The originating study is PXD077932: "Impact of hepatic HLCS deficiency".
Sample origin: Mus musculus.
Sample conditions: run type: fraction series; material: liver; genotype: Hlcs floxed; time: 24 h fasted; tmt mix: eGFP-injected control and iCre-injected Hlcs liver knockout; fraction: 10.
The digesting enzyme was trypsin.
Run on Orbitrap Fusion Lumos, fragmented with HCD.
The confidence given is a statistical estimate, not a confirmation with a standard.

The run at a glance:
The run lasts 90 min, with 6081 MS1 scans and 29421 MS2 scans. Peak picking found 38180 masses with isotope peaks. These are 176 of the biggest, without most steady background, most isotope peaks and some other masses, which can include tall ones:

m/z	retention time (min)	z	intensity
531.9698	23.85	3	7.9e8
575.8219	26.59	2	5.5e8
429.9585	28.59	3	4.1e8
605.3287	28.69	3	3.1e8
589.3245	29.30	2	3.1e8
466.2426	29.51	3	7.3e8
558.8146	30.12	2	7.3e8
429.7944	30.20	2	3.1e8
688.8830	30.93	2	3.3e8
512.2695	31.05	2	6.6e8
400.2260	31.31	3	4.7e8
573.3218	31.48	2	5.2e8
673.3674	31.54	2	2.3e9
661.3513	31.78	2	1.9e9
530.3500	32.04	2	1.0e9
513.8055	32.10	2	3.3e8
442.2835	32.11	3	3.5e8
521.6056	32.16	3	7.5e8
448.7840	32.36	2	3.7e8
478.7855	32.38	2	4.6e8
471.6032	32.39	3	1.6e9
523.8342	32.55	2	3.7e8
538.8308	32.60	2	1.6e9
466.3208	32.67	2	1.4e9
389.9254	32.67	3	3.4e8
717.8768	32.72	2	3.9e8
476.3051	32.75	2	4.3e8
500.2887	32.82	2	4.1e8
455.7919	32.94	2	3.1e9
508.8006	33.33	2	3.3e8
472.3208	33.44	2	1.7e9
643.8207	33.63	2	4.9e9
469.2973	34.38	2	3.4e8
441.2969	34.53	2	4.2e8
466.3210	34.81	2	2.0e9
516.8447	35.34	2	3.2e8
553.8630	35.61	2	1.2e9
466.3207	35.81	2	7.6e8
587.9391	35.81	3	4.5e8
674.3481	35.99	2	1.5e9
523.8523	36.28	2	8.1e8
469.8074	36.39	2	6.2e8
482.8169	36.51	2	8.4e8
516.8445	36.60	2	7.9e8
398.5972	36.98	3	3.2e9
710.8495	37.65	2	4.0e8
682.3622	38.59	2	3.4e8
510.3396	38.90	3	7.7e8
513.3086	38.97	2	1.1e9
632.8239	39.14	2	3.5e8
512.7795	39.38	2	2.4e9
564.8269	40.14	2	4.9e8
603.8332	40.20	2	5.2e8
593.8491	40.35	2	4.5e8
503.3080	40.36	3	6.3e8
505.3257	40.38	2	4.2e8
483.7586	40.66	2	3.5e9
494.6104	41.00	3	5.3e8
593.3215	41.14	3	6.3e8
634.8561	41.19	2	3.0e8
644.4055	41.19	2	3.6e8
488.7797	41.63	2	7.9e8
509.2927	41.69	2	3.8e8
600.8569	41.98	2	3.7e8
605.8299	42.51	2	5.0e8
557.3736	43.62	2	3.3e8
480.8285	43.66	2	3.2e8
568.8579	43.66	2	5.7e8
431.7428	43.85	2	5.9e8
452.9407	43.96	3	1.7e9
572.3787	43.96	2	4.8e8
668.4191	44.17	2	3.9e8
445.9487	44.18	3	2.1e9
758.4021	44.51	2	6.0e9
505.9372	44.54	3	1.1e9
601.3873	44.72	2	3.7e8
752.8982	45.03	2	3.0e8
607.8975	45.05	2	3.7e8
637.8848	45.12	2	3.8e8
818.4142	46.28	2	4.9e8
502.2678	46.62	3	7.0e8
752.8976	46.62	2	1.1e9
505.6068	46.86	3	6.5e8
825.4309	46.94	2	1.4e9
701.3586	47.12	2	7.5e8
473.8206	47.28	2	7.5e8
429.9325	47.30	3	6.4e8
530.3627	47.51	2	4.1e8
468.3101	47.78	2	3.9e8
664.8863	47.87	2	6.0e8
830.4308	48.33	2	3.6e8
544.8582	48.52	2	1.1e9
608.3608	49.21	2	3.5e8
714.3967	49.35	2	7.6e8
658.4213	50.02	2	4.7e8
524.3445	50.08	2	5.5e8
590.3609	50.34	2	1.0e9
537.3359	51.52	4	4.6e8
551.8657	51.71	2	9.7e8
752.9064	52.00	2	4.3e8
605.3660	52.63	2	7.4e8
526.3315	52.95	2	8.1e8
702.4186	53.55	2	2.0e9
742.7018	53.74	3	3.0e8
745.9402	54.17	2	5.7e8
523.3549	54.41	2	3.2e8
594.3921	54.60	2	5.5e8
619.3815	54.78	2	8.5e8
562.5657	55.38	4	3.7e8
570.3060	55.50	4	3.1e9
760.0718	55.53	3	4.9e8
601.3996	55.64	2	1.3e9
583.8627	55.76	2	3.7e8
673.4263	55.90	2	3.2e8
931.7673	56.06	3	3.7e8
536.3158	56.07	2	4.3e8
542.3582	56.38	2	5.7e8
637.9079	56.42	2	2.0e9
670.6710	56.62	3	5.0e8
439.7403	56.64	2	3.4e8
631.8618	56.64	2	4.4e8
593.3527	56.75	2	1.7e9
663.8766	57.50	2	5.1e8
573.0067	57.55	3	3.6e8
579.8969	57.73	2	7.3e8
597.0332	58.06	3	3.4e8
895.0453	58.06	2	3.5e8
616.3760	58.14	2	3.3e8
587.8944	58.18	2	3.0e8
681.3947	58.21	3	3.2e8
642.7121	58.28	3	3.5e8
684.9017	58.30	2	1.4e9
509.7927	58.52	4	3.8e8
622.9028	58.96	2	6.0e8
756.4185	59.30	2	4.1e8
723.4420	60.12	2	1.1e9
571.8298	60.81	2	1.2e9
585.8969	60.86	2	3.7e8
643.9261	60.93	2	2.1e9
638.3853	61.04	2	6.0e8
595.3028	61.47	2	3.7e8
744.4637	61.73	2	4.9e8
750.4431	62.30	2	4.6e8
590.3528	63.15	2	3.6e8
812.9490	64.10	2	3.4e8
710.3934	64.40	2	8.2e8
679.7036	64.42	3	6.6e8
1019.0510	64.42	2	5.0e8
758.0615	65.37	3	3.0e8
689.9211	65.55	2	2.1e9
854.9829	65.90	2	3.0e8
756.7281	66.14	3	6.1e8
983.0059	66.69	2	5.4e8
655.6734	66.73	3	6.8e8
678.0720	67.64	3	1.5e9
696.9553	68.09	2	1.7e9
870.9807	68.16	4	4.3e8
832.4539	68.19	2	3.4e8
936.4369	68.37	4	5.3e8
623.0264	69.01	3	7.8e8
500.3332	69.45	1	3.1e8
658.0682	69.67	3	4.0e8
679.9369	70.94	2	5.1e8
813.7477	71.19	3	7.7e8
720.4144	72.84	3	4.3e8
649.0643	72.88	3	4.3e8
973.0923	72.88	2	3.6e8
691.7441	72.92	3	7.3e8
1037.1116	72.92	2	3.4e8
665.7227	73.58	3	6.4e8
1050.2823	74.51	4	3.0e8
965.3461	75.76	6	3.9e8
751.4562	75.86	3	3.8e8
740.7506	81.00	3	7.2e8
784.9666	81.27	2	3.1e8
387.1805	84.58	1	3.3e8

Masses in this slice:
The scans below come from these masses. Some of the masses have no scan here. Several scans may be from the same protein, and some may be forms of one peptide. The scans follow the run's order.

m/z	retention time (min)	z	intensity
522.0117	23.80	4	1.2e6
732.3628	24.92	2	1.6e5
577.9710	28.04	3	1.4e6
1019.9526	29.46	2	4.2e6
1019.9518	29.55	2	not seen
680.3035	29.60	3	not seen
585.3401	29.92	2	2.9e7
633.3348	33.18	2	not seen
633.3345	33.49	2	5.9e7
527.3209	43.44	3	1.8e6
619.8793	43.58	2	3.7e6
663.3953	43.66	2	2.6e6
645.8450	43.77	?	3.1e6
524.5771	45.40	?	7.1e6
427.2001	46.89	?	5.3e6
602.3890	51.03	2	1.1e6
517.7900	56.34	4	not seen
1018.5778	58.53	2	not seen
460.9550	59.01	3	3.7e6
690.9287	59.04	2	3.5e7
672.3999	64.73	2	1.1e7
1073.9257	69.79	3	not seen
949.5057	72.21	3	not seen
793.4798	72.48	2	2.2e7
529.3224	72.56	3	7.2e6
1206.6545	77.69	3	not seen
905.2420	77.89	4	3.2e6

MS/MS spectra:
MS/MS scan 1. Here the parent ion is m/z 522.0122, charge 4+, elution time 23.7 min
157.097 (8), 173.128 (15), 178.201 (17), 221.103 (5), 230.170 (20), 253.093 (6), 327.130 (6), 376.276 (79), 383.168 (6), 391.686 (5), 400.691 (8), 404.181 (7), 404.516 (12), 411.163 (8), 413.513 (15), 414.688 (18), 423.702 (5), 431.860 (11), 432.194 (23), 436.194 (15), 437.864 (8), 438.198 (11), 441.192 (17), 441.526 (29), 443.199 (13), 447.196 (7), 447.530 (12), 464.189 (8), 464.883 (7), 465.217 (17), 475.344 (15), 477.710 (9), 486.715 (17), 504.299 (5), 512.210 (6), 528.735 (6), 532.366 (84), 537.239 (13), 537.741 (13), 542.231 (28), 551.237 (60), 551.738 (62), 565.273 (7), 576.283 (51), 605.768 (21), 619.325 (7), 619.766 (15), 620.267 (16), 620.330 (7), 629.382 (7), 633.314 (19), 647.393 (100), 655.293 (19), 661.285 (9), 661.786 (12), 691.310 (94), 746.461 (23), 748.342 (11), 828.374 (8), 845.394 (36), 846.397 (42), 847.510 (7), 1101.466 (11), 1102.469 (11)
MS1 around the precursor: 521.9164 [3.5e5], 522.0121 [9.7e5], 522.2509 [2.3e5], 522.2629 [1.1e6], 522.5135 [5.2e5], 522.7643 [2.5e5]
Leading candidate: [TMT6plex]-GSSDDHGSEHTVDGVK[TMT6plex]
How sure: very strong, 99%
Other candidates: none close
Peak assignments: internal GV = 157.10; tag ion = 230.17; internal DH = 253.09; y1 = 376.28; internal HGSE = 411.16; b10(3+) = 413.51; b6(2+) = 414.69; b7(2+) = 443.20; b11(3+) = 447.20; b11(3+) 13C = 447.53; y2 = 475.34; b8-H2O(2+) = 477.71; b8(2+) = 486.72; y3 = 532.37; b9-H2O(2+) = 542.23; b9(2+) = 551.24; b9(2+) 13C = 551.74; b4 = 576.28; b10(2+) = 619.77; b10(2+) 13C = 620.27; y10-H2O(2+) = 620.33; y4-H2O = 629.38; y4 = 647.39; b11-H2O(2+) = 661.29; b11-H2O(2+) 13C = 661.79; b5 = 691.31; y5 = 746.46; b6 = 828.37; y6 = 847.51; b9 = 1101.47; b9 13C = 1102.47

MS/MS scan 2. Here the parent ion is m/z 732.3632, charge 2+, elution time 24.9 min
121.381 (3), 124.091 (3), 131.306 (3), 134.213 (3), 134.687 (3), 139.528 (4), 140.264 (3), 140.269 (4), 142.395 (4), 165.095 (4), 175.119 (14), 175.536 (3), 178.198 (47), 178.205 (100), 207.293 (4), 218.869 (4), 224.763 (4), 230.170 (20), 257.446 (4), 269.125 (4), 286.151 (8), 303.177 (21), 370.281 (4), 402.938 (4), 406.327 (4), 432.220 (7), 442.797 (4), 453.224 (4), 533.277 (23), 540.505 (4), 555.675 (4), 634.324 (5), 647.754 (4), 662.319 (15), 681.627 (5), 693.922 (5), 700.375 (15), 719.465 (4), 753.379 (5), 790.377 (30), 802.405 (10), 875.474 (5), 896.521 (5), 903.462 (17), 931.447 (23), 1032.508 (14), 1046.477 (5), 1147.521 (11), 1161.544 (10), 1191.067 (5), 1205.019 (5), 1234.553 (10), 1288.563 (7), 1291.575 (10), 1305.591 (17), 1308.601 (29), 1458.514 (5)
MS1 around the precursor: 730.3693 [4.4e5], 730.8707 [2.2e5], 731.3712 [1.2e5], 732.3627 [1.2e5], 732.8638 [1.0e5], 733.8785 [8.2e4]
Leading candidate: [TMT6plex]-STDEQLEEQR
How sure: very strong, 99%
Other candidates: none close
Peak assignments: y1 = 175.12; tag ion = 230.17; y2-NH3 = 286.15; y2 = 303.18; y3 = 432.22; b3 = 533.28; a4 = 634.32; b4 = 662.32; b5 = 790.38; y6 = 802.41; b6 = 903.46; y7 = 931.45; b7 = 1032.51; y8 = 1046.48; y9 = 1147.52; b8 = 1161.54

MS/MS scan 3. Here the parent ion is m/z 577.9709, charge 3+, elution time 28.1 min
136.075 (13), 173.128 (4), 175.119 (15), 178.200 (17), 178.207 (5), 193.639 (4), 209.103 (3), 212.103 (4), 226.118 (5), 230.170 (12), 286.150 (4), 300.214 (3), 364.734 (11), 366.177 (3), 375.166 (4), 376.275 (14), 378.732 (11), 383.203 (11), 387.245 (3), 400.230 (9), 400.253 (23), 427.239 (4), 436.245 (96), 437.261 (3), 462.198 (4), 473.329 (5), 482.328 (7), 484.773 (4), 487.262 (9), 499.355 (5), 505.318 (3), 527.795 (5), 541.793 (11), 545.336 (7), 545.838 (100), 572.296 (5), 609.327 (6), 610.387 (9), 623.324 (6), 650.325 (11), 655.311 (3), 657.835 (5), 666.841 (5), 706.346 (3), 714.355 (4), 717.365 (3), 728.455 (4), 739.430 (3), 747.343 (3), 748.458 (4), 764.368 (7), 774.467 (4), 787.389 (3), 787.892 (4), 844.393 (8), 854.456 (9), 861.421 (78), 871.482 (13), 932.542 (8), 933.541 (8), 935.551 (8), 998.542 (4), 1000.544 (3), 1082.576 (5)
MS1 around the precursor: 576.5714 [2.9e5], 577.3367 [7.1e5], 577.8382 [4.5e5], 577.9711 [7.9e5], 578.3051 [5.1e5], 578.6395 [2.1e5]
Leading candidate: [TMT6plex]-RLQEDPNYSPQR
How sure: very strong, 99%
Other candidates: none close
Peak assignments: Y immonium = 136.08; y1 = 175.12; b1(2+) = 193.64; internal PN = 212.10; internal PQ = 226.12; tag ion = 230.17; y2-NH3 = 286.15; internal PNY = 375.17; b4(2+) = 378.73; y3-NH3 = 383.20; y3 = 400.23; b5-H2O(2+) = 427.24; b5(2+) = 436.25; internal PNYS = 462.20; b2-NH3 = 482.33; b6(2+) = 484.77; y4 = 487.26; b2 = 499.36; b7(2+) = 541.79; parent-NH3(3+) = 572.30; b3-NH3 = 610.39; b8(2+) = 623.32; y5 = 650.33; b9-H2O(2+) = 657.84; b9(2+) = 666.84; b4-NH3 = 739.43; y6-NH3 = 747.34; y6 = 764.37; y7-NH3 = 844.39; b5-NH3 = 854.46; y7 = 861.42; b5 = 871.48; b7 = 1082.58

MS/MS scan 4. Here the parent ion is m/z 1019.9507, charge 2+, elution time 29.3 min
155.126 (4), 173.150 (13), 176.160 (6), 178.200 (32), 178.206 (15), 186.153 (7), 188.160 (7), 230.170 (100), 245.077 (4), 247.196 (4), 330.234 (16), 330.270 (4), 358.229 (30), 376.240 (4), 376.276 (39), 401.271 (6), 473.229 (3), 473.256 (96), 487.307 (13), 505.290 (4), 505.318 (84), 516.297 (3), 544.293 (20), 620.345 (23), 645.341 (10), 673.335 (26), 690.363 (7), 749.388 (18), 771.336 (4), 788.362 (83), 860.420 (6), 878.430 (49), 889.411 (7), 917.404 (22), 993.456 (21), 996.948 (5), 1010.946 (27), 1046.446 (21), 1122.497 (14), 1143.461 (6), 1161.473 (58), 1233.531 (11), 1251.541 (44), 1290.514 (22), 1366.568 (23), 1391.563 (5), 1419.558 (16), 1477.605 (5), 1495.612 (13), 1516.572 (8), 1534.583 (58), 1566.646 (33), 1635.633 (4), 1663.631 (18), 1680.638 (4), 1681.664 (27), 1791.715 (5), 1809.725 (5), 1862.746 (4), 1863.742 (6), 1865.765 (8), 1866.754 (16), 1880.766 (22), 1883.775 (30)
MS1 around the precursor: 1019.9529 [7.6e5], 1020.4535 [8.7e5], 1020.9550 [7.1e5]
Leading candidate: [TMT6plex]-QDAEDEEDEEDEK[TMT6plex]
How sure: very strong, 99%
Other candidates: none close
Peak assignments: tag ion = 230.17; internal ED = 245.08; a1 = 330.23; b1 = 358.23; y1 = 376.28; b2 = 473.26; y2-H2O = 487.31; y2 = 505.32; a3 = 516.30; b3 = 544.29; y3 = 620.35; a4 = 645.34; b4 = 673.34; y4 = 749.39; b5-NH3 = 771.34; b5 = 788.36; y5-H2O = 860.42; y5 = 878.43; a6 = 889.41; b6 = 917.40; y6 = 993.46; parent-H2O(2+) = 1010.95; b7 = 1046.45; y7 = 1122.50; b8-H2O = 1143.46; b8 = 1161.47; y8-H2O = 1233.53; y8 = 1251.54; b9 = 1290.51; y9 = 1366.57; a10 = 1391.56; b10 = 1419.56; y10-H2O = 1477.61; y10 = 1495.61; b11-H2O = 1516.57; b11 = 1534.58; y11 = 1566.65; a12 = 1635.63; b12 = 1663.63; y12 = 1681.66

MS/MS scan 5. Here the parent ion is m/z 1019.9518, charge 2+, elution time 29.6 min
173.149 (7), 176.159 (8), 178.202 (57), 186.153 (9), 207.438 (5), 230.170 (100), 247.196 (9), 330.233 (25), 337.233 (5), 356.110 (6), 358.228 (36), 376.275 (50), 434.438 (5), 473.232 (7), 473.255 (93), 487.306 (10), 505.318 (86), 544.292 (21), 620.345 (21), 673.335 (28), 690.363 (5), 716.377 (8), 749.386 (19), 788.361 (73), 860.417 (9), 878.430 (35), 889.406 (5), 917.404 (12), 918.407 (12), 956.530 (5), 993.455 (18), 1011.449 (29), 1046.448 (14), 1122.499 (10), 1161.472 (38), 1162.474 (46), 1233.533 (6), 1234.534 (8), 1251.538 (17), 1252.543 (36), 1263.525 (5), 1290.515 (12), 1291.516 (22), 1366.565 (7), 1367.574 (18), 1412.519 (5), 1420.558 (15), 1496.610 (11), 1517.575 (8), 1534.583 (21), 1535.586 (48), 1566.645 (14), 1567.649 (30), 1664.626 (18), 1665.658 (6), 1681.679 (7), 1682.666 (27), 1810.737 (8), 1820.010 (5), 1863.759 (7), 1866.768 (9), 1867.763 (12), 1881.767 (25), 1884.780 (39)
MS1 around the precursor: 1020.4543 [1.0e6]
Same precursor as scan 4 and at about the same time. Shared peaks include that scan's y4, y5, y6, y7, y8, y9, y11 and y12.
Leading candidate: [TMT6plex]-QDAEDEEDEEDEK[TMT6plex]
How sure: very strong, 99%
Other candidates: none close
Peak assignments: tag ion = 230.17; a1 = 330.23; b1 = 358.23; y1 = 376.28; b2 = 473.26; y2-H2O = 487.31; y2 = 505.32; b3 = 544.29; y3 = 620.35; b4 = 673.34; y4 = 749.39; b5 = 788.36; y5-H2O = 860.42; y5 = 878.43; a6 = 889.41; b6 = 917.40; b6 13C = 918.41; y6 = 993.46; b7 = 1046.45; y7 = 1122.50; b8 = 1161.47; b8 13C = 1162.47; y8-H2O = 1233.53; y8-H2O 13C = 1234.53; y8 = 1251.54; b9 = 1290.52; y9 = 1366.57; b11 = 1534.58; y11 = 1566.65; y12 = 1681.68

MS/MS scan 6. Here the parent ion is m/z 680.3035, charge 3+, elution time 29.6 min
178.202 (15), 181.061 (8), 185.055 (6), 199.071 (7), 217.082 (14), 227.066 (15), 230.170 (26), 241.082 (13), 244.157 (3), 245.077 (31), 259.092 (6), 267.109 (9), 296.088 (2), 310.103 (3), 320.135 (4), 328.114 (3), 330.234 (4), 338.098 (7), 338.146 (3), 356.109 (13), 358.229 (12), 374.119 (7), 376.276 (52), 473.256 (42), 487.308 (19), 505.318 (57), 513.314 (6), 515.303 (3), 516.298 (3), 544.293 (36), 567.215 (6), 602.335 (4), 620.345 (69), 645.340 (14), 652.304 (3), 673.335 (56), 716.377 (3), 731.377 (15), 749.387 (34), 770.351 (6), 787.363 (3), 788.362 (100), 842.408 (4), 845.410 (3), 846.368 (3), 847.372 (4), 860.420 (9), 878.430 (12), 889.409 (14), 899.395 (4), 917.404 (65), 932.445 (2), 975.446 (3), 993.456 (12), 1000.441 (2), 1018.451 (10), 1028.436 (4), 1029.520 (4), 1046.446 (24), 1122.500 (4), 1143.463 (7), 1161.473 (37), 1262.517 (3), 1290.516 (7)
Same neutral mass as scan 5, in a different charge state and at about the same time. The peaks in common include that scan's b9, y1, y2, y3, y4, y5, y6 and y7.
Leading candidate: [TMT6plex]-QDAEDEEDEEDEK[TMT6plex]
How sure: very strong, 99%
Other candidates: none close
Peak assignments: internal ED-CO = 217.08; internal ED-H2O = 227.07; tag ion = 230.17; internal EE-H2O = 241.08; y2-H2O(2+) = 244.16; internal ED = 245.08; internal EE = 259.09; a1 = 330.23; internal EDE-H2O = 356.11; b1 = 358.23; internal EDE = 374.12; y1 = 376.28; b2 = 473.26; y2-H2O = 487.31; y2 = 505.32; a3 = 516.30; b3 = 544.29; y3-H2O = 602.34; y3 = 620.35; a4 = 645.34; b4 = 673.34; y4-H2O = 731.38; y4 = 749.39; b5-H2O = 770.35; b5 = 788.36; y5-H2O = 860.42; y5 = 878.43; a6 = 889.41; b6-H2O = 899.40; b6 = 917.40; y6-H2O = 975.45; y6 = 993.46; a7 = 1018.45; b7-H2O = 1028.44; b7 = 1046.45; y7 = 1122.50; b8-H2O = 1143.46; b8 = 1161.47; a9 = 1262.52; b9 = 1290.52

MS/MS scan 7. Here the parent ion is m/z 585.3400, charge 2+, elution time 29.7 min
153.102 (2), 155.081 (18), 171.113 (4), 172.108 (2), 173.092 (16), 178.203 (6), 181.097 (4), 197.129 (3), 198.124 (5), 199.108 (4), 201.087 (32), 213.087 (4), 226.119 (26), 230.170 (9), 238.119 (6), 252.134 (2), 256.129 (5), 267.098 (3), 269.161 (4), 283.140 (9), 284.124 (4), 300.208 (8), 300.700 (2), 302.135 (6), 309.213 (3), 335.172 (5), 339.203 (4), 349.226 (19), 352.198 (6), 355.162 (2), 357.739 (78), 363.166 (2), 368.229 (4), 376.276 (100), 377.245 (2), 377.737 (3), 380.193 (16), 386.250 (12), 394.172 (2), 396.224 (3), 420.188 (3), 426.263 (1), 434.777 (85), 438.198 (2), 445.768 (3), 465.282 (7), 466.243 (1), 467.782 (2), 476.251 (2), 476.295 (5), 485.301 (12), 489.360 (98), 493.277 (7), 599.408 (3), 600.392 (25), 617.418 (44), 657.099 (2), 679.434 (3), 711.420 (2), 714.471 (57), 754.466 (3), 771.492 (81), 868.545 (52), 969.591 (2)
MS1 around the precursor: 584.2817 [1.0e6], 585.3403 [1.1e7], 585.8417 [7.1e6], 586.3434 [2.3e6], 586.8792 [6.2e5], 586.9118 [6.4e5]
Leading candidate: AETPGPQIK[TMT6plex]
How sure: very strong, 99%
Other candidates: none close
Peak assignments: internal PG = 155.08; internal TP-CO = 171.11; a2 = 173.09; internal TP-H2O = 181.10; internal PQ-CO = 198.12; internal TP = 199.11; b2 = 201.09; internal PQ = 226.12; tag ion = 230.17; internal TPG-H2O = 238.12; internal PGP = 252.13; internal TPG = 256.13; internal GPQ = 283.14; b3-H2O = 284.12; b3 = 302.14; internal PQI = 339.20; y4-NH3(2+) = 349.23; y4(2+) = 357.74; y1 = 376.28; y5-NH3(2+) = 377.74; internal PGPQ = 380.19; y5(2+) = 386.25; internal GPQI = 396.22; y6-NH3(2+) = 426.26; y6(2+) = 434.78; b5-H2O = 438.20; y7-H2O(2+) = 476.30; y7(2+) = 485.30; y2 = 489.36; internal PGPQI = 493.28; y3-H2O = 599.41; y3-NH3 = 600.39; y3 = 617.42; y4 = 714.47; y5-NH3 = 754.47; y5 = 771.49; y6 = 868.55; y7 = 969.59

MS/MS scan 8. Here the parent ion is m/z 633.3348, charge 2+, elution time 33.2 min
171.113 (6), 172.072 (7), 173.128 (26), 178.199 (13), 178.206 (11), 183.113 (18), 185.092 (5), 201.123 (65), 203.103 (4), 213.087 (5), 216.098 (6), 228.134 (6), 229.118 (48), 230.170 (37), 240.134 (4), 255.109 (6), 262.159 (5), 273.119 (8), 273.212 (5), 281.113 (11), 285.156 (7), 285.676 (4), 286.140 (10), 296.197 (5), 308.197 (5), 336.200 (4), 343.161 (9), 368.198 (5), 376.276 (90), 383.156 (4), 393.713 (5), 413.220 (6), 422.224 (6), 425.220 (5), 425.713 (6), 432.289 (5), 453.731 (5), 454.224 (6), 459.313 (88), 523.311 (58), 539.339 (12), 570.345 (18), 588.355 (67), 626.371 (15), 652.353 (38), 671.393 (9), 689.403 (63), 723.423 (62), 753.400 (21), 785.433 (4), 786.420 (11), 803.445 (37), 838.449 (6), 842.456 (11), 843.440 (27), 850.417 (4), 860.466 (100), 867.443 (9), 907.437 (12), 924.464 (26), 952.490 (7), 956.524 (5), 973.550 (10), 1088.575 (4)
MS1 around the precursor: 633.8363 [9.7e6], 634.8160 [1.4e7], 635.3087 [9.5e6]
Leading candidate: LDIGNTEM[Oxidation]K[TMT6plex]
How sure: very strong, 99%
Other candidates: none close
Peak assignments: a2 = 201.12; b2 = 229.12; tag ion = 230.17; internal GNT-H2O = 255.11; internal GNT = 273.12; internal IGN = 285.16; internal DIG = 286.14; y4-H2O(2+) = 368.20; y1 = 376.28; y5-H2O(2+) = 425.22; y5-NH3(2+) = 425.71; y6-H2O(2+) = 453.73; y6-NH3(2+) = 454.22; y2-CH4SO = 459.31; y2 = 523.31; y3-CH4SO = 588.36; y3 = 652.35; y4-CH4SO = 689.40; y4 = 753.40; y5-CH4SO = 803.45; y5-NH3 = 850.42; y6-CH4SO = 860.47; y5 = 867.44; y6-NH3 = 907.44; y6 = 924.46; y7-CH4SO = 973.55; y8-CH4SO = 1088.58

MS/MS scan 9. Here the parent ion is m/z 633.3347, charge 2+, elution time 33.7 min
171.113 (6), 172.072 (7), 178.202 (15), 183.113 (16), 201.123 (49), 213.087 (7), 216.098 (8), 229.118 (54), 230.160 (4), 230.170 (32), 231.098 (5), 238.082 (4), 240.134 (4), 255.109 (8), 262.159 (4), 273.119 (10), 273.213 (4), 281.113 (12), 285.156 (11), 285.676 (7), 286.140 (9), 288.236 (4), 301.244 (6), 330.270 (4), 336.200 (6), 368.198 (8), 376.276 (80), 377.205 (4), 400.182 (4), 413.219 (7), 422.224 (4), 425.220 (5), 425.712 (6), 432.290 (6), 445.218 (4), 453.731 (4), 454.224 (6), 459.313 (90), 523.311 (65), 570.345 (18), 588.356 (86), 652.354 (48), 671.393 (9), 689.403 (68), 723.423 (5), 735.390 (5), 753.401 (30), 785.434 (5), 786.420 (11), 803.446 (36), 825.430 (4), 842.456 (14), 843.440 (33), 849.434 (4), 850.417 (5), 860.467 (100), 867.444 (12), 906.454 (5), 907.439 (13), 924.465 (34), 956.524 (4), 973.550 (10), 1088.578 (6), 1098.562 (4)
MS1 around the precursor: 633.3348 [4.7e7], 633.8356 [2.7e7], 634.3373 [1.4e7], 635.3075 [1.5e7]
The same precursor as scan 8. The peaks in common include scan 8's b2, y1, y2, y3, y4, y5 and y6.
Leading candidate: LDIGNTEM[Oxidation]K[TMT6plex]
How sure: very strong, 99%
Other candidates: none close
Peak assignments: a2 = 201.12; b2 = 229.12; tag ion = 230.17; internal GNT-H2O = 255.11; internal GNT = 273.12; internal IGN = 285.16; internal DIG = 286.14; y4-H2O(2+) = 368.20; y1 = 376.28; y4(2+) = 377.21; internal DIGN = 400.18; y5-H2O(2+) = 425.22; y5-NH3(2+) = 425.71; y6-H2O(2+) = 453.73; y6-NH3(2+) = 454.22; y2-CH4SO = 459.31; y2 = 523.31; y3-CH4SO = 588.36; y3 = 652.35; y4-CH4SO = 689.40; y4-H2O = 735.39; y4 = 753.40; y5-CH4SO = 803.45; y5-H2O = 849.43; y5-NH3 = 850.42; y6-CH4SO = 860.47; y5 = 867.44; y6-H2O = 906.45; y6-NH3 = 907.44; y6 = 924.47; y7-CH4SO = 973.55; y8-CH4SO = 1088.58

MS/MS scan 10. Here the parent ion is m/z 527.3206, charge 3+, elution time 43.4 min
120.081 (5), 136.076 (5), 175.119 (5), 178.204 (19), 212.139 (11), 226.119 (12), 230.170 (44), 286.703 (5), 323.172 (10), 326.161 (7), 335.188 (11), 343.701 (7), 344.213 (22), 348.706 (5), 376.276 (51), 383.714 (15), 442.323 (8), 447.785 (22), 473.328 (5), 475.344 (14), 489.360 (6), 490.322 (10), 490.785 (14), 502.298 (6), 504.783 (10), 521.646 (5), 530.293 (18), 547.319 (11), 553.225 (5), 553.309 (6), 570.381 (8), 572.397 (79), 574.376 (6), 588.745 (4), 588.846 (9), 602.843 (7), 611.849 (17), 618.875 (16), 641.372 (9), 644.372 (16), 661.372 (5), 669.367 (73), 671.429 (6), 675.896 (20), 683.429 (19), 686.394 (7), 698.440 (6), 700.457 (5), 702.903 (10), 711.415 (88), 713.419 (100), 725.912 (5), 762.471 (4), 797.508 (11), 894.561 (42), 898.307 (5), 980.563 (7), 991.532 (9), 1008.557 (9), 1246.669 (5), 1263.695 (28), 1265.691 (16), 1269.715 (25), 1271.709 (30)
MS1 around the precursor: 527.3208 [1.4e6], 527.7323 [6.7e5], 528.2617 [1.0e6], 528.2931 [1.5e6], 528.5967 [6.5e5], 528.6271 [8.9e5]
Leading candidate: [TMT6plex]-NWRPPQPVK[TMT6plex]
How sure: very strong, 99%
Other candidates: none close
Peak assignments: internal PQ = 226.12; tag ion = 230.17; y3(2+) = 286.70; internal PPQ = 323.17; b3-NH3(2+) = 335.19; b3(2+) = 343.70; b1 = 344.21; y1 = 376.28; b4-NH3(2+) = 383.71; y6(2+) = 447.79; y2 = 475.34; a2 = 502.30; b6(2+) = 504.78; parent-NH3(3+) = 521.65; b2 = 530.29; b7(2+) = 553.31; y3 = 572.40; b8(2+) = 602.84; y8(2+) = 618.88; b3-NH3 = 669.37; y4-NH3 = 683.43; b3 = 686.39; y4 = 700.46; y5 = 797.51; y6 = 894.56; a6 = 980.56; b6-NH3 = 991.53; b6 = 1008.56

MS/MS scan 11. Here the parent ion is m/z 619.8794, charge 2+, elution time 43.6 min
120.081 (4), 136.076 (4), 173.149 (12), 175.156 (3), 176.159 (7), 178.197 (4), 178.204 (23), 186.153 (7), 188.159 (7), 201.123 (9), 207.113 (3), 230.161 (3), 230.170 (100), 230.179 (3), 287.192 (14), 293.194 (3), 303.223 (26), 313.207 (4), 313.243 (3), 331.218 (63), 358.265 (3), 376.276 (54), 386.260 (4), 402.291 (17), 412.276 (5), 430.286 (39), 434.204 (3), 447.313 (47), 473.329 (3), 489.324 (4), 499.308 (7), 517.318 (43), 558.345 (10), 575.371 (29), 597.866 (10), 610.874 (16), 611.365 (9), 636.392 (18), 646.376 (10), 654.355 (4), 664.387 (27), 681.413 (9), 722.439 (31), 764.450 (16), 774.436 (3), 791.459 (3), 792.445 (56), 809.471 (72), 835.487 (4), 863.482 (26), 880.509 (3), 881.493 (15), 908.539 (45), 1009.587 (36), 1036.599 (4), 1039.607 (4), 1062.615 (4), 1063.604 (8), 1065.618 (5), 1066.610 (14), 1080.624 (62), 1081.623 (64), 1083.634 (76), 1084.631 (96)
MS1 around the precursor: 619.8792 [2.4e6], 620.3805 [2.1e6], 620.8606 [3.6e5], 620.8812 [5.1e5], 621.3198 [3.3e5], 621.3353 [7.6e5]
Leading candidate: [TMT6plex]-TVSFQAK[TMT6plex]
How sure: very strong, 99%
Other candidates: none close
Peak assignments: F immonium = 120.08; tag ion = 230.17; a1 = 303.22; b1 = 331.22; y1-H2O = 358.27; y1 = 376.28; a2 = 402.29; b2-H2O = 412.28; b2 = 430.29; internal SFQA = 434.20; y2 = 447.31; a3 = 489.32; b3-H2O = 499.31; b3 = 517.32; y3-NH3 = 558.35; y3 = 575.37; parent-H2O(2+) = 610.87; parent-NH3(2+) = 611.37; a4 = 636.39; b4-H2O = 646.38; b4 = 664.39; y4 = 722.44; a5 = 764.45; b5-H2O = 774.44; y5-H2O = 791.46; b5 = 792.45; y5 = 809.47; a6 = 835.49; b6 = 863.48; y6 = 908.54

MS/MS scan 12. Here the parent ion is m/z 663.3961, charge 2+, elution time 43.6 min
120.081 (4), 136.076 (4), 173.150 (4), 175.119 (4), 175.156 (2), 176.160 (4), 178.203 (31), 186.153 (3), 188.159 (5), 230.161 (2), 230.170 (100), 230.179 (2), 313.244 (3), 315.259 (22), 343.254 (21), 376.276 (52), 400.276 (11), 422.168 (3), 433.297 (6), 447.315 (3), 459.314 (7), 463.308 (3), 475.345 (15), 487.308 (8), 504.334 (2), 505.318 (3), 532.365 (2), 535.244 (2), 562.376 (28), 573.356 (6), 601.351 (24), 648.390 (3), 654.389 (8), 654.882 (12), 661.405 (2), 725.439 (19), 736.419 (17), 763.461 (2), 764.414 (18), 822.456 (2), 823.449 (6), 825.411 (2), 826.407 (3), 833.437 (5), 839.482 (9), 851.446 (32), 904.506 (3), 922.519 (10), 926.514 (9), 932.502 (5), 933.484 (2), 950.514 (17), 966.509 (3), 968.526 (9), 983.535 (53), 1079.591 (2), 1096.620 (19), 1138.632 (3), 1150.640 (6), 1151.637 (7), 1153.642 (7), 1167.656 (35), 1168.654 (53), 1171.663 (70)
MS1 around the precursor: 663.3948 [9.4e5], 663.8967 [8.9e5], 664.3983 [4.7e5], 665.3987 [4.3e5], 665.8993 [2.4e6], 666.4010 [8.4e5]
Leading candidate: [TMT6plex]-IGSNYSVK[TMT6plex]
How sure: very strong, 99%
Other candidates: none close
Peak assignments: Y immonium = 136.08; tag ion = 230.17; a1 = 315.26; b1 = 343.25; y1 = 376.28; b2 = 400.28; internal GSNY = 422.17; a3 = 459.31; y2 = 475.35; b3 = 487.31; y3 = 562.38; a4 = 573.36; b4 = 601.35; parent-H2O(2+) = 654.39; parent-NH3(2+) = 654.88; y4 = 725.44; a5 = 736.42; b5 = 764.41; y5-NH3 = 822.46; a6 = 823.45; b6-H2O = 833.44; y5 = 839.48; b6 = 851.45; a7 = 922.52; y6 = 926.51; b7-H2O = 932.50; b7-NH3 = 933.48; b7 = 950.51; y7-NH3 = 966.51; y7 = 983.54

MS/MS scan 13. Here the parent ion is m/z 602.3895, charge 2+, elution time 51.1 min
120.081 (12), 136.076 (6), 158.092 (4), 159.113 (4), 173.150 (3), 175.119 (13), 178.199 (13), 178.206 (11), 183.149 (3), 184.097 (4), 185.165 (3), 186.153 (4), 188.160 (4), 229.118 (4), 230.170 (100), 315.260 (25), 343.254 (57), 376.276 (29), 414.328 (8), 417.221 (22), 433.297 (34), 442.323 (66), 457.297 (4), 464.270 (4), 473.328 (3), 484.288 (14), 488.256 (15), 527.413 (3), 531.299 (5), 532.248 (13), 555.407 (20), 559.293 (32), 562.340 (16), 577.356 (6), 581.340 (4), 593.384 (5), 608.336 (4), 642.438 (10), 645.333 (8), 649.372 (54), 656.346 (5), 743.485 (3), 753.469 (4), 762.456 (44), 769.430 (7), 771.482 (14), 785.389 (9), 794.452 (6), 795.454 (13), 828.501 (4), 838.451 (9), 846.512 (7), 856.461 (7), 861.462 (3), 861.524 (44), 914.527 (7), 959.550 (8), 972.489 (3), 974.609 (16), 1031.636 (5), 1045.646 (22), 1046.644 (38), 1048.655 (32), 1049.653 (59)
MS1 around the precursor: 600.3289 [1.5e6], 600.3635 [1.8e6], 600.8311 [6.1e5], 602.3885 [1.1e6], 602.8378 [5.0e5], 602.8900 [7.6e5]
Leading candidate: [TMT6plex]-LVISEGK[TMT6plex]
How sure: strong, 90%
Other candidates: none close
Peak assignments: tag ion = 230.17; a1 = 315.26; b1 = 343.25; y1 = 376.28; a2 = 414.33; y2 = 433.30; b2 = 442.32; a3 = 527.41; b3 = 555.41; y3 = 562.34; parent-H2O(2+) = 593.38; b4 = 642.44; y4 = 649.37; a5 = 743.49; b5-H2O = 753.47; y5 = 762.46; b5 = 771.48; b6 = 828.50; y6 = 861.52

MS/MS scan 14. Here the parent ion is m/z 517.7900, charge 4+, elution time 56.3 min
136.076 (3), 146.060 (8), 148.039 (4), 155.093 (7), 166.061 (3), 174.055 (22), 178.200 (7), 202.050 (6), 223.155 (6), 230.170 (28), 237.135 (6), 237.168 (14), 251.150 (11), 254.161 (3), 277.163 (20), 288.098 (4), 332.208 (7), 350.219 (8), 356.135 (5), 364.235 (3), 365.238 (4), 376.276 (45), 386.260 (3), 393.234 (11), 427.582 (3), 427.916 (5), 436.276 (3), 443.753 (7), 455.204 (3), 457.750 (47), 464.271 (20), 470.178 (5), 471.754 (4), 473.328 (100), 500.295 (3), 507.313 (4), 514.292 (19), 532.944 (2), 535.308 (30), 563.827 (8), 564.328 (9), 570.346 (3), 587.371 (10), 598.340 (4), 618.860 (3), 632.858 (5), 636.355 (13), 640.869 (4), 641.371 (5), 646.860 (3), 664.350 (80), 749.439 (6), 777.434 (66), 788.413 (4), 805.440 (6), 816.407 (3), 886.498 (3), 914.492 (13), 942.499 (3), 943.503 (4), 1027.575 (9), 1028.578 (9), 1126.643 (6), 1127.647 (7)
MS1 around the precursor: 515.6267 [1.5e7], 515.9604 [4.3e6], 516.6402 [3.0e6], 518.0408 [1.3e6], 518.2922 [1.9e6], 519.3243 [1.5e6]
Leading candidate: [TMT6plex]-YAAELHLVHW[Dioxidation]NPK[TMT6plex]
How sure: strong, 90%
Other candidates: none close
Peak assignments: Y immonium = 136.08; internal LH-CO = 223.16; tag ion = 230.17; internal VH = 237.14; y2(2+) = 237.17; internal LH = 251.15; internal HLV = 350.22; internal HW[Dioxidation] = 356.14; internal LHL = 364.24; a1 = 365.24; y1 = 376.28; b1 = 393.23; a2 = 436.28; internal VHW[Dioxidation] = 455.20; b6(2+) = 457.75; b2 = 464.27; internal HW[Dioxidation]N = 470.18; y5(2+) = 471.75; y2 = 473.33; a3 = 507.31; b7(2+) = 514.29; b3 = 535.31; b8(2+) = 563.83; b8(2+) 13C = 564.33; y3-NH3 = 570.35; y3 = 587.37; a4 = 636.36; b4 = 664.35; a5 = 749.44; b5 = 777.43; y4-NH3 = 788.41; y4 = 805.44; a6 = 886.50; b6 = 914.49; y5 = 942.50; y5 13C = 943.50; b7 = 1027.58; b7 13C = 1028.58; b8 = 1126.64; b8 13C = 1127.65

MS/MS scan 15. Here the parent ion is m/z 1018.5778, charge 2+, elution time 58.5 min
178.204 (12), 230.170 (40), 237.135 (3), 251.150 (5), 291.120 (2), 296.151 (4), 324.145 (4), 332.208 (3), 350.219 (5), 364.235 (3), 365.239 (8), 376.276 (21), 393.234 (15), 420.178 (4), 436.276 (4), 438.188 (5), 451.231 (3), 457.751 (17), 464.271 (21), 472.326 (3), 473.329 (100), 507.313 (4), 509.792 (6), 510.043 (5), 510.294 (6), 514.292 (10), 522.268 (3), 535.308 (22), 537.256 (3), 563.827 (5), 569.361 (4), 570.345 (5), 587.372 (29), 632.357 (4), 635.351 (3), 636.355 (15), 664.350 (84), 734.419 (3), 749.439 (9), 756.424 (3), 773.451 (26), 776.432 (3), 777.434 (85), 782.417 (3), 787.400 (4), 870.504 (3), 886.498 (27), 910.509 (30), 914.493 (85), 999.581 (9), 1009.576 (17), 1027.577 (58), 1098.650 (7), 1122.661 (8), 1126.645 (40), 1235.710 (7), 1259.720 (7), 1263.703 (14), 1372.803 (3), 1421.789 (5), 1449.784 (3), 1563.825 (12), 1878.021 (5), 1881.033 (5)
Compared with scan 14, this peptide measures about 31.99 Da lighter. Recurring here: scan 14's b6(2+), b7, b7(2+), b8, b8(2+), y1, y2 and y3. Shifted by that mass: scan 14's y4 to 773.45, y5 to 910.51.
Leading candidate: [TMT6plex]-YAAELHLVHWNPK[TMT6plex]
How sure: very strong, 99%
Other candidates: none close
Peak assignments: tag ion = 230.17; internal VH = 237.14; internal LH = 251.15; internal HW-CO = 296.15; internal HW = 324.15; internal HLV = 350.22; internal LHL = 364.24; a1 = 365.24; y1 = 376.28; b1 = 393.23; a2 = 436.28; internal HWN = 438.19; internal AELH = 451.23; b6(2+) = 457.75; b2 = 464.27; y2 = 473.33; a3 = 507.31; b7(2+) = 514.29; b3 = 535.31; internal VHWN = 537.26; b8(2+) = 563.83; y3-H2O = 569.36; y3-NH3 = 570.35; y3 = 587.37; b9(2+) = 632.36; a4 = 636.36; b4 = 664.35; a5 = 749.44; y4-NH3 = 756.42; y4 = 773.45; b5 = 777.43; b11(2+) = 782.42; a6 = 886.50; y5 = 910.51; b6 = 914.49; a7 = 999.58; y6 = 1009.58; b7 = 1027.58; a8 = 1098.65; y7 = 1122.66; b8 = 1126.65; a9 = 1235.71; y8 = 1259.72; b9 = 1263.70; y9 = 1372.80; a10 = 1421.79; b10 = 1449.78; b11 = 1563.83

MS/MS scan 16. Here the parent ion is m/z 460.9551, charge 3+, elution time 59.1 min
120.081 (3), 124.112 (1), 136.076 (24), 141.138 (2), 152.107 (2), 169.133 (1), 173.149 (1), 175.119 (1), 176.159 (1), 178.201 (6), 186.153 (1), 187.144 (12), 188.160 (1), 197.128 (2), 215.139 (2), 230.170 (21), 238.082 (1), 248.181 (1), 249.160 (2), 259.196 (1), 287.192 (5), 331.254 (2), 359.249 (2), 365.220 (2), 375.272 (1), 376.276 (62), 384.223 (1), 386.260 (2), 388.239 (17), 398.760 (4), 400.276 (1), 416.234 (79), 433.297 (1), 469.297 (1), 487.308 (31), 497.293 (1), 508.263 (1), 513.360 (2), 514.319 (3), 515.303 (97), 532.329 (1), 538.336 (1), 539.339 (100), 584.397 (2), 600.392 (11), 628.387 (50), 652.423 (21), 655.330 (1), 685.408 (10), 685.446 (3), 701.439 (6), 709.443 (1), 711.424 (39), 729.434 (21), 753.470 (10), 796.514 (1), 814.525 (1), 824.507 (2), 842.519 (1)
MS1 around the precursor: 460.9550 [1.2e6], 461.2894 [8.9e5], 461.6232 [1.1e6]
Leading candidate: [TMT6plex]-GEVLTLYK[TMT6plex]
How sure: very strong, 99%
Other candidates: none close
Peak assignments: Y immonium = 136.08; internal LT-CO = 187.14; internal LT-H2O = 197.13; internal LT = 215.14; tag ion = 230.17; a1 = 259.20; b1 = 287.19; y1-NH3 = 359.25; y1 = 376.28; a2 = 388.24; b2 = 416.23; a3 = 487.31; b3-H2O = 497.29; b3 = 515.30; y2 = 539.34; a4 = 600.39; b4 = 628.39; y3 = 652.42; a5 = 701.44; b5-H2O = 711.42; b5 = 729.43; y4 = 753.47; a6 = 814.53; b6-H2O = 824.51; b6 = 842.52

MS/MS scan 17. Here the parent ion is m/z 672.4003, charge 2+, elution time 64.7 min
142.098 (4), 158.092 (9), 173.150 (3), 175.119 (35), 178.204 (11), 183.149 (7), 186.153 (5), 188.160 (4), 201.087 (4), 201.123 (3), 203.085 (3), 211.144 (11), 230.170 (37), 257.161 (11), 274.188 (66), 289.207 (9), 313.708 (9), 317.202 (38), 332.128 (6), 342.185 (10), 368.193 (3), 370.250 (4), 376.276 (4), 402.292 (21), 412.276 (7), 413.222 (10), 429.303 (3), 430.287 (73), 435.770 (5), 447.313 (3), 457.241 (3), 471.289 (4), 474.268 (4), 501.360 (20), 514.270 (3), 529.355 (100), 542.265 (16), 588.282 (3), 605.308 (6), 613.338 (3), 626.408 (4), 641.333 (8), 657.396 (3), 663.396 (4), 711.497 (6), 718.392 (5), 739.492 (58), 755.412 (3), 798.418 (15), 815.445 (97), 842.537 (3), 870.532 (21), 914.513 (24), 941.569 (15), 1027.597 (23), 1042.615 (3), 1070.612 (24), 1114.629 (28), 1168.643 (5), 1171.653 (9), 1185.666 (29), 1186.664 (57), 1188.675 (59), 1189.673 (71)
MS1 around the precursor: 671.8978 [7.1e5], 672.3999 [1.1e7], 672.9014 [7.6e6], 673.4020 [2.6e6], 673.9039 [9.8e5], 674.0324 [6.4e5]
Leading candidate: [TMT6plex]-SLVPLMAEVR
How sure: very strong, 99%
Other candidates: none close
Peak assignments: y1-NH3 = 158.09; y1 = 175.12; internal PL-CO = 183.15; internal AE = 201.09; internal MA = 203.09; internal PL = 211.14; tag ion = 230.17; y2-NH3 = 257.16; y2 = 274.19; a1 = 289.21; b1 = 317.20; internal MAE = 332.13; internal PLM = 342.19; a2 = 402.29; b2-H2O = 412.28; internal PLMA = 413.22; b2 = 430.29; y4-NH3 = 457.24; y4 = 474.27; a3 = 501.36; b3 = 529.36; internal PLMAE = 542.27; y5-NH3 = 588.28; y5 = 605.31; b4 = 626.41; internal PLMAEV = 641.33; parent-H2O(2+) = 663.40; a5 = 711.50; y6 = 718.39; b5 = 739.49; y7-NH3 = 798.42; y7 = 815.45; a6 = 842.54; b6 = 870.53; y8 = 914.51; b7 = 941.57; y9 = 1027.60; a8 = 1042.62; b8 = 1070.61

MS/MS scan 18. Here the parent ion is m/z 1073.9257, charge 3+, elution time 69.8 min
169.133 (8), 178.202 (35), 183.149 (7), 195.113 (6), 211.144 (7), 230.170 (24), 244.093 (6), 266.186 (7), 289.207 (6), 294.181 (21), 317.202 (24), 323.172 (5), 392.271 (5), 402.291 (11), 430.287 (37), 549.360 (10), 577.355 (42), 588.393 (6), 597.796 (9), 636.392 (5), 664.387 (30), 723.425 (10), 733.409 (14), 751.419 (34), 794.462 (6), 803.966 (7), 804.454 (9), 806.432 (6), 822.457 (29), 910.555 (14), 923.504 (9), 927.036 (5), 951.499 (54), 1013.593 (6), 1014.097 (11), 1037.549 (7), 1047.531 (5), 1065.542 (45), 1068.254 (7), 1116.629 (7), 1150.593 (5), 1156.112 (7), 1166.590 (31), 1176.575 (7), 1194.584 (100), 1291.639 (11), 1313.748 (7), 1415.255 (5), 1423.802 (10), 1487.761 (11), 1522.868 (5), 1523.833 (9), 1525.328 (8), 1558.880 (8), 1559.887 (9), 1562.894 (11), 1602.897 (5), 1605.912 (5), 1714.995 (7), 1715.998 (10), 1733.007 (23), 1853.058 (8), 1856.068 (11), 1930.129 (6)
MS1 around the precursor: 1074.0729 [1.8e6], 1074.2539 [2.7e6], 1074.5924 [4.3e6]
Leading candidate: [TMT6plex]-SLFSSAENEPPVPLVGNWRPPQP[Oxidation]VK[TMT6plex]
How sure: moderate, 70%
Other candidates: none close
Peak assignments: internal PL-CO = 183.15; internal PP = 195.11; internal PL = 211.14; tag ion = 230.17; internal EN = 244.09; a1 = 289.21; internal PPV = 294.18; b1 = 317.20; internal PPQ = 323.17; a2 = 402.29; b2 = 430.29; a3 = 549.36; b3 = 577.36; y3 = 588.39; a4 = 636.39; b4 = 664.39; a5 = 723.43; b5-H2O = 733.41; b5 = 751.42; a6 = 794.46; b6 = 822.46; y6 = 910.56; a7 = 923.50; b7 = 951.50; y16(2+) = 1013.59; y16(2+) 13C = 1014.10; a8 = 1037.55; b8-H2O = 1047.53; b8 = 1065.54; parent-NH3(3+) = 1068.25; a9 = 1166.59; b9-H2O = 1176.58; b9 = 1194.58; b10 = 1291.64; y10 = 1423.80; b12 = 1487.76; y11 = 1522.87; y13 = 1733.01

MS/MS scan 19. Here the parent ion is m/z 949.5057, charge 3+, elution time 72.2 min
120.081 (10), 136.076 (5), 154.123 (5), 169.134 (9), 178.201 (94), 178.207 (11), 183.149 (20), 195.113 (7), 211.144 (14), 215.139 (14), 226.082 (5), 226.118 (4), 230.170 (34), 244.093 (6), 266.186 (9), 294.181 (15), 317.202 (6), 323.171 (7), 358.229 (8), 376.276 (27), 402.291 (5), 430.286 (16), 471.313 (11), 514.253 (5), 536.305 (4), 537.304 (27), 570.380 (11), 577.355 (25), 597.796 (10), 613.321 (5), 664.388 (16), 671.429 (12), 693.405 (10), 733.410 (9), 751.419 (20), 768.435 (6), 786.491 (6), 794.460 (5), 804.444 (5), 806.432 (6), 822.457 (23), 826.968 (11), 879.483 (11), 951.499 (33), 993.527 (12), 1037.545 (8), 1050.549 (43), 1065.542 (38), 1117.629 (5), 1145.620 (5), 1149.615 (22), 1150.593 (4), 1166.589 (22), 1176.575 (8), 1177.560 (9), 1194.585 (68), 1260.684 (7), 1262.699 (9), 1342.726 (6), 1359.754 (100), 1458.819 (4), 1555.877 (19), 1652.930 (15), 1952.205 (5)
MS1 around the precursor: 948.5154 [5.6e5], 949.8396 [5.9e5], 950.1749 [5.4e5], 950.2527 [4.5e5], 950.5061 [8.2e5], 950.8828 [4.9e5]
Leading candidate: [TMT6plex]-SLFSSAENEPPVPLVGNWRPPQPV
How sure: very strong, 99%
Other candidates: none close
Peak assignments: F immonium = 120.08; internal PL-CO = 183.15; internal PP = 195.11; internal PL = 211.14; y2 = 215.14; internal EN-H2O = 226.08; internal PQ = 226.12; tag ion = 230.17; internal EN = 244.09; internal PPV = 294.18; b1 = 317.20; internal PPQ = 323.17; a2 = 402.29; b2 = 430.29; internal GNWR = 514.25; y5 = 537.30; b3 = 577.36; b4 = 664.39; y6 = 693.41; b5-H2O = 733.41; b5 = 751.42; a6 = 794.46; b6-H2O = 804.44; b6 = 822.46; y15(2+) = 826.97; y7 = 879.48; b7 = 951.50; y8 = 993.53; a8 = 1037.55; y9 = 1050.55; b8 = 1065.54; y10 = 1149.62; a9 = 1166.59; b9-H2O = 1176.58; b9-NH3 = 1177.56; b9 = 1194.59; y11 = 1262.70; y12-NH3 = 1342.73; y12 = 1359.75; y13 = 1458.82; y14 = 1555.88; y15 = 1652.93

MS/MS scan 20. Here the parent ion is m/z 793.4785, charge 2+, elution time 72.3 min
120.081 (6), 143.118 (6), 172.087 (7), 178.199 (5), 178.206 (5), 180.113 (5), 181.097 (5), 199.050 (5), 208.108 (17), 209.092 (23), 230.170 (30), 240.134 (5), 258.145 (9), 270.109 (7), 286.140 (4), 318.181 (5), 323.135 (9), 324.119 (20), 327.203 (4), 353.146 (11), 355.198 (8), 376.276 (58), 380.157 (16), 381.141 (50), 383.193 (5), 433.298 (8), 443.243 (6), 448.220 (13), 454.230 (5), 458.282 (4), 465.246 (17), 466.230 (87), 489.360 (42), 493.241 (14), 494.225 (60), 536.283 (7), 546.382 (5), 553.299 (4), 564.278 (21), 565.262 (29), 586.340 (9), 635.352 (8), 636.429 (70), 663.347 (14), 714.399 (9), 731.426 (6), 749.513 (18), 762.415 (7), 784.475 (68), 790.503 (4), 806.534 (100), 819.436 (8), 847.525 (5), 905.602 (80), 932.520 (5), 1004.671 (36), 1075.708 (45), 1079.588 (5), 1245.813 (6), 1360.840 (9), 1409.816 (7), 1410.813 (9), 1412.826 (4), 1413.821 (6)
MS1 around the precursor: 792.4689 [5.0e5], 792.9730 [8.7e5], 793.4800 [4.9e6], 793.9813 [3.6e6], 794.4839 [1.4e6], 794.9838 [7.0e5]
Leading candidate: QPDGIAVVGIFLK[TMT6plex]
How sure: very strong, 99%
Other candidates: none close
Peak assignments: F immonium = 120.08; b2-H2O = 208.11; b2-NH3 = 209.09; tag ion = 230.17; internal PDG = 270.11; internal DGI = 286.14; internal GIF = 318.18; b3-H2O = 323.14; b3-NH3 = 324.12; internal AVVG = 327.20; y1 = 376.28; b4-H2O = 380.16; b4-NH3 = 381.14; internal PDGI = 383.19; internal PDGIA = 454.23; y2 = 489.36; b5-H2O = 493.24; b5-NH3 = 494.23; internal PDGIAV = 553.30; b6-H2O = 564.28; b6-NH3 = 565.26; y3 = 636.43; b7-H2O = 663.35; y4 = 749.51; b8-H2O = 762.42; parent-H2O(2+) = 784.48; y5 = 806.53; b9-H2O = 819.44; y6 = 905.60; b10-H2O = 932.52; y7 = 1004.67; y8 = 1075.71; b11-H2O = 1079.59; y10 = 1245.81; y11 = 1360.84

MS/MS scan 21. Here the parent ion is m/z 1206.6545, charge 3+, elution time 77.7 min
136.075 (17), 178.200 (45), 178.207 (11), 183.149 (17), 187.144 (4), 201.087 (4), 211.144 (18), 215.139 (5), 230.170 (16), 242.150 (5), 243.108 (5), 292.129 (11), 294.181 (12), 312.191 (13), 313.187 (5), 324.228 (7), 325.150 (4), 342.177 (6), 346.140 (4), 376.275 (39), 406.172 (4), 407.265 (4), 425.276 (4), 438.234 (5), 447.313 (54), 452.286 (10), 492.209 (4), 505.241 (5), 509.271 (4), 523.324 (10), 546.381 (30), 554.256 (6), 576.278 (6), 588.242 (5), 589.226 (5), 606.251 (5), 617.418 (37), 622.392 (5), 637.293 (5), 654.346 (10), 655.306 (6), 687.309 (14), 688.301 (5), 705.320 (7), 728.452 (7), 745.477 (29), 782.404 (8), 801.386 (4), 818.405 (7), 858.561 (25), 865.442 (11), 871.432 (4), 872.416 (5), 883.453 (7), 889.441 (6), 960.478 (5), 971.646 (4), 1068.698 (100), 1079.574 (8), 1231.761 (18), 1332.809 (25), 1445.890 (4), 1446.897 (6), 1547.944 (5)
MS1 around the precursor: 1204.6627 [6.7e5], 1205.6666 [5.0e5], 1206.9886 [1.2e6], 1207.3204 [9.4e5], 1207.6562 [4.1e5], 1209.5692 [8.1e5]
Leading candidate: EAYQNVLAAGC[Carbamidomethyl]IPLTLGGDQTITYPILQAVAK[TMT6plex]
How sure: very strong, 99%
Other candidates: none close
Peak assignments: Y immonium = 136.08; internal IP-CO = 183.15; internal LT-CO = 187.14; b2 = 201.09; internal IP = 211.14; internal LT = 215.14; tag ion = 230.17; internal LQ = 242.15; internal QN = 243.11; internal YQ = 292.13; internal PLT-H2O = 294.18; internal PLT = 312.19; internal LQA = 313.19; internal IPL = 324.23; internal QNV = 342.18; b3-H2O = 346.14; y1 = 376.28; internal YQN = 406.17; internal IPLT = 425.28; y2 = 447.31; internal PILQ = 452.29; b4 = 492.21; internal YQNV = 505.24; internal PILQA = 523.32; y3 = 546.38; b5-H2O = 588.24; b5-NH3 = 589.23; b5 = 606.25; y4 = 617.42; internal PILQAV = 622.39; b6-H2O = 687.31; b6-NH3 = 688.30; b6 = 705.32; y5-NH3 = 728.45; y5 = 745.48; b7 = 818.41; y6 = 858.56; b8-H2O = 871.43; b8-NH3 = 872.42; b8 = 889.44; b9 = 960.48; y7 = 971.65; y8 = 1068.70; y9 = 1231.76; y10 = 1332.81; y11 = 1445.89; y11 13C = 1446.90

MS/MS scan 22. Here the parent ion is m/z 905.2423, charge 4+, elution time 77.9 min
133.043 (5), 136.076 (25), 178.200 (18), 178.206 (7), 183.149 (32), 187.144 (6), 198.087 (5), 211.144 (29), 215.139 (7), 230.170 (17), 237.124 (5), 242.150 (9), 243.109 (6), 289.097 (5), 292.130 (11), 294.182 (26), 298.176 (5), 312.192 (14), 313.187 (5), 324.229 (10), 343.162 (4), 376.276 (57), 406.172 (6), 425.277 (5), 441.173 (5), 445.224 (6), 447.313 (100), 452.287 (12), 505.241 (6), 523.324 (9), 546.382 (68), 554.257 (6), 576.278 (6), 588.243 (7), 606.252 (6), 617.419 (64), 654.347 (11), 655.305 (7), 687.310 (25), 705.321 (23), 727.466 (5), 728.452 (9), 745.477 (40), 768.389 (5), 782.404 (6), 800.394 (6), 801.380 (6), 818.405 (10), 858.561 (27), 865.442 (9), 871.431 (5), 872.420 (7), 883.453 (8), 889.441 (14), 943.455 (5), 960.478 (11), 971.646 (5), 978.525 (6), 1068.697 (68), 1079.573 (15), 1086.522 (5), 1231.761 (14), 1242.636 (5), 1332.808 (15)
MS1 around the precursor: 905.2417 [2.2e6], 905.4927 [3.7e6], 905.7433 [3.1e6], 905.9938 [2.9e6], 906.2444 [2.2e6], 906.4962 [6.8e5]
Same neutral mass as scan 21, at another charge and at about the same time. Recurring here: that scan's y3, y4, y5, y6, y7, y8, y9 and y10.
Leading candidate: EAYQNVLAAGC[Carbamidomethyl]IPLTLGGDQTITYPILQAVAK[TMT6plex]
How sure: strong, 90%
Other candidates: none close
Peak assignments: C(cam) immonium = 133.04; Y immonium = 136.08; internal IP-CO = 183.15; internal LT-CO = 187.14; internal IP = 211.14; internal LT = 215.14; tag ion = 230.17; internal LQ = 242.15; internal QN = 243.11; internal AGC[Carbamidomethyl] = 289.10; internal YQ = 292.13; internal PLT-H2O = 294.18; internal PLT = 312.19; internal LQA = 313.19; internal IPL = 324.23; internal LGGD = 343.16; y1 = 376.28; internal YQN = 406.17; internal IPLT = 425.28; y2 = 447.31; internal PILQ = 452.29; internal YQNV = 505.24; internal PILQA = 523.32; y3 = 546.38; b5-H2O = 588.24; b5 = 606.25; y4 = 617.42; b6-H2O = 687.31; b6 = 705.32; y5-NH3 = 728.45; y5 = 745.48; b7-H2O = 800.39; b7-NH3 = 801.38; b7 = 818.41; y6 = 858.56; b8-H2O = 871.43; b8-NH3 = 872.42; b8 = 889.44; b9-NH3 = 943.46; b9 = 960.48; y7 = 971.65; y8 = 1068.70; y9 = 1231.76; y10 = 1332.81

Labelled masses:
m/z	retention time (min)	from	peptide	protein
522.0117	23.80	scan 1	[TMT6plex]-GSSDDHGSEHTVDGVK[TMT6plex]	Ca3
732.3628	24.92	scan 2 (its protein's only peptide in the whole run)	[TMT6plex]-STDEQLEEQR	Kctd17 (rests on one peptide)
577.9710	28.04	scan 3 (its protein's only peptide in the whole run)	[TMT6plex]-RLQEDPNYSPQR	Bag6 (rests on one peptide)
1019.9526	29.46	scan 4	[TMT6plex]-QDAEDEEDEEDEK[TMT6plex]	Nudc
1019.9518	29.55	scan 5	[TMT6plex]-QDAEDEEDEEDEK[TMT6plex]	Nudc
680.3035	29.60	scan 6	[TMT6plex]-QDAEDEEDEEDEK[TMT6plex]	Nudc
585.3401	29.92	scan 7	AETPGPQIK[TMT6plex]	Nudc
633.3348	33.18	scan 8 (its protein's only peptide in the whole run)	LDIGNTEM[Oxidation]K[TMT6plex]	Bcap31 (rests on one peptide)
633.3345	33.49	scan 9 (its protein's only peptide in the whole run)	LDIGNTEM[Oxidation]K[TMT6plex]	Bcap31 (rests on one peptide)
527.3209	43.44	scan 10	[TMT6plex]-NWRPPQPVK[TMT6plex]	Ca3
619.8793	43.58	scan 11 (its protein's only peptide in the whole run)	[TMT6plex]-TVSFQAK[TMT6plex]	Mrpl57 (rests on one peptide)
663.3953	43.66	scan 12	[TMT6plex]-IGSNYSVK[TMT6plex]	Sqor
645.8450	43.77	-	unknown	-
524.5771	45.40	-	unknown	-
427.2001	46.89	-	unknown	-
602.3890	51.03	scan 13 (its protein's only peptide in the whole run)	[TMT6plex]-LVISEGK[TMT6plex]	Zwint (rests on one peptide)
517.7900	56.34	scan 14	[TMT6plex]-YAAELHLVHW[Dioxidation]NPK[TMT6plex]	Ca3
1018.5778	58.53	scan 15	[TMT6plex]-YAAELHLVHWNPK[TMT6plex]	Ca3
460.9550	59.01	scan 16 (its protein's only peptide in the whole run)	[TMT6plex]-GEVLTLYK[TMT6plex]	Etfrf1 (rests on one peptide)
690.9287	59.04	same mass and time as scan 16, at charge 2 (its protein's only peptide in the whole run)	[TMT6plex]-GEVLTLYK[TMT6plex]	Etfrf1 (rests on one peptide)
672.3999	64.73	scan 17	[TMT6plex]-SLVPLMAEVR	Agmat
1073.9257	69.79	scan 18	[TMT6plex]-SLFSSAENEPPVPLVGNWRPPQP[Oxidation]VK[TMT6plex] (uncertain)	Ca3, if the peptide is right
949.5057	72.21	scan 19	[TMT6plex]-SLFSSAENEPPVPLVGNWRPPQPV	Ca3
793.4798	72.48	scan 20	QPDGIAVVGIFLK[TMT6plex]	Ca3
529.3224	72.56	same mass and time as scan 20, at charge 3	QPDGIAVVGIFLK[TMT6plex]	Ca3
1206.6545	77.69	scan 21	EAYQNVLAAGC[Carbamidomethyl]IPLTLGGDQTITYPILQAVAK[TMT6plex]	Agmat
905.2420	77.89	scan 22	EAYQNVLAAGC[Carbamidomethyl]IPLTLGGDQTITYPILQAVAK[TMT6plex]	Agmat

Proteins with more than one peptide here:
- Scans 1, 10, 14, 15, 19 and 20: 5 peptides of Carbonic anhydrase 3 (Ca3, P16015). These scans cover residues 98-126, 136-148 and 227-251 of its 260 residues. Scan 18 may belong here too.
- Scans 4, 5, 6 and 7: 2 peptides of Nuclear migration protein nudC (Nudc, O35685). These scans cover residues 97-105 and 143-155 of its 332 residues.
- Scans 17, 21 and 22: 2 peptides of Guanidino acid hydrolase, mitochondrial (Agmat, A2AS89). These scans cover residues 149-180 and 260-269 of its 358 residues.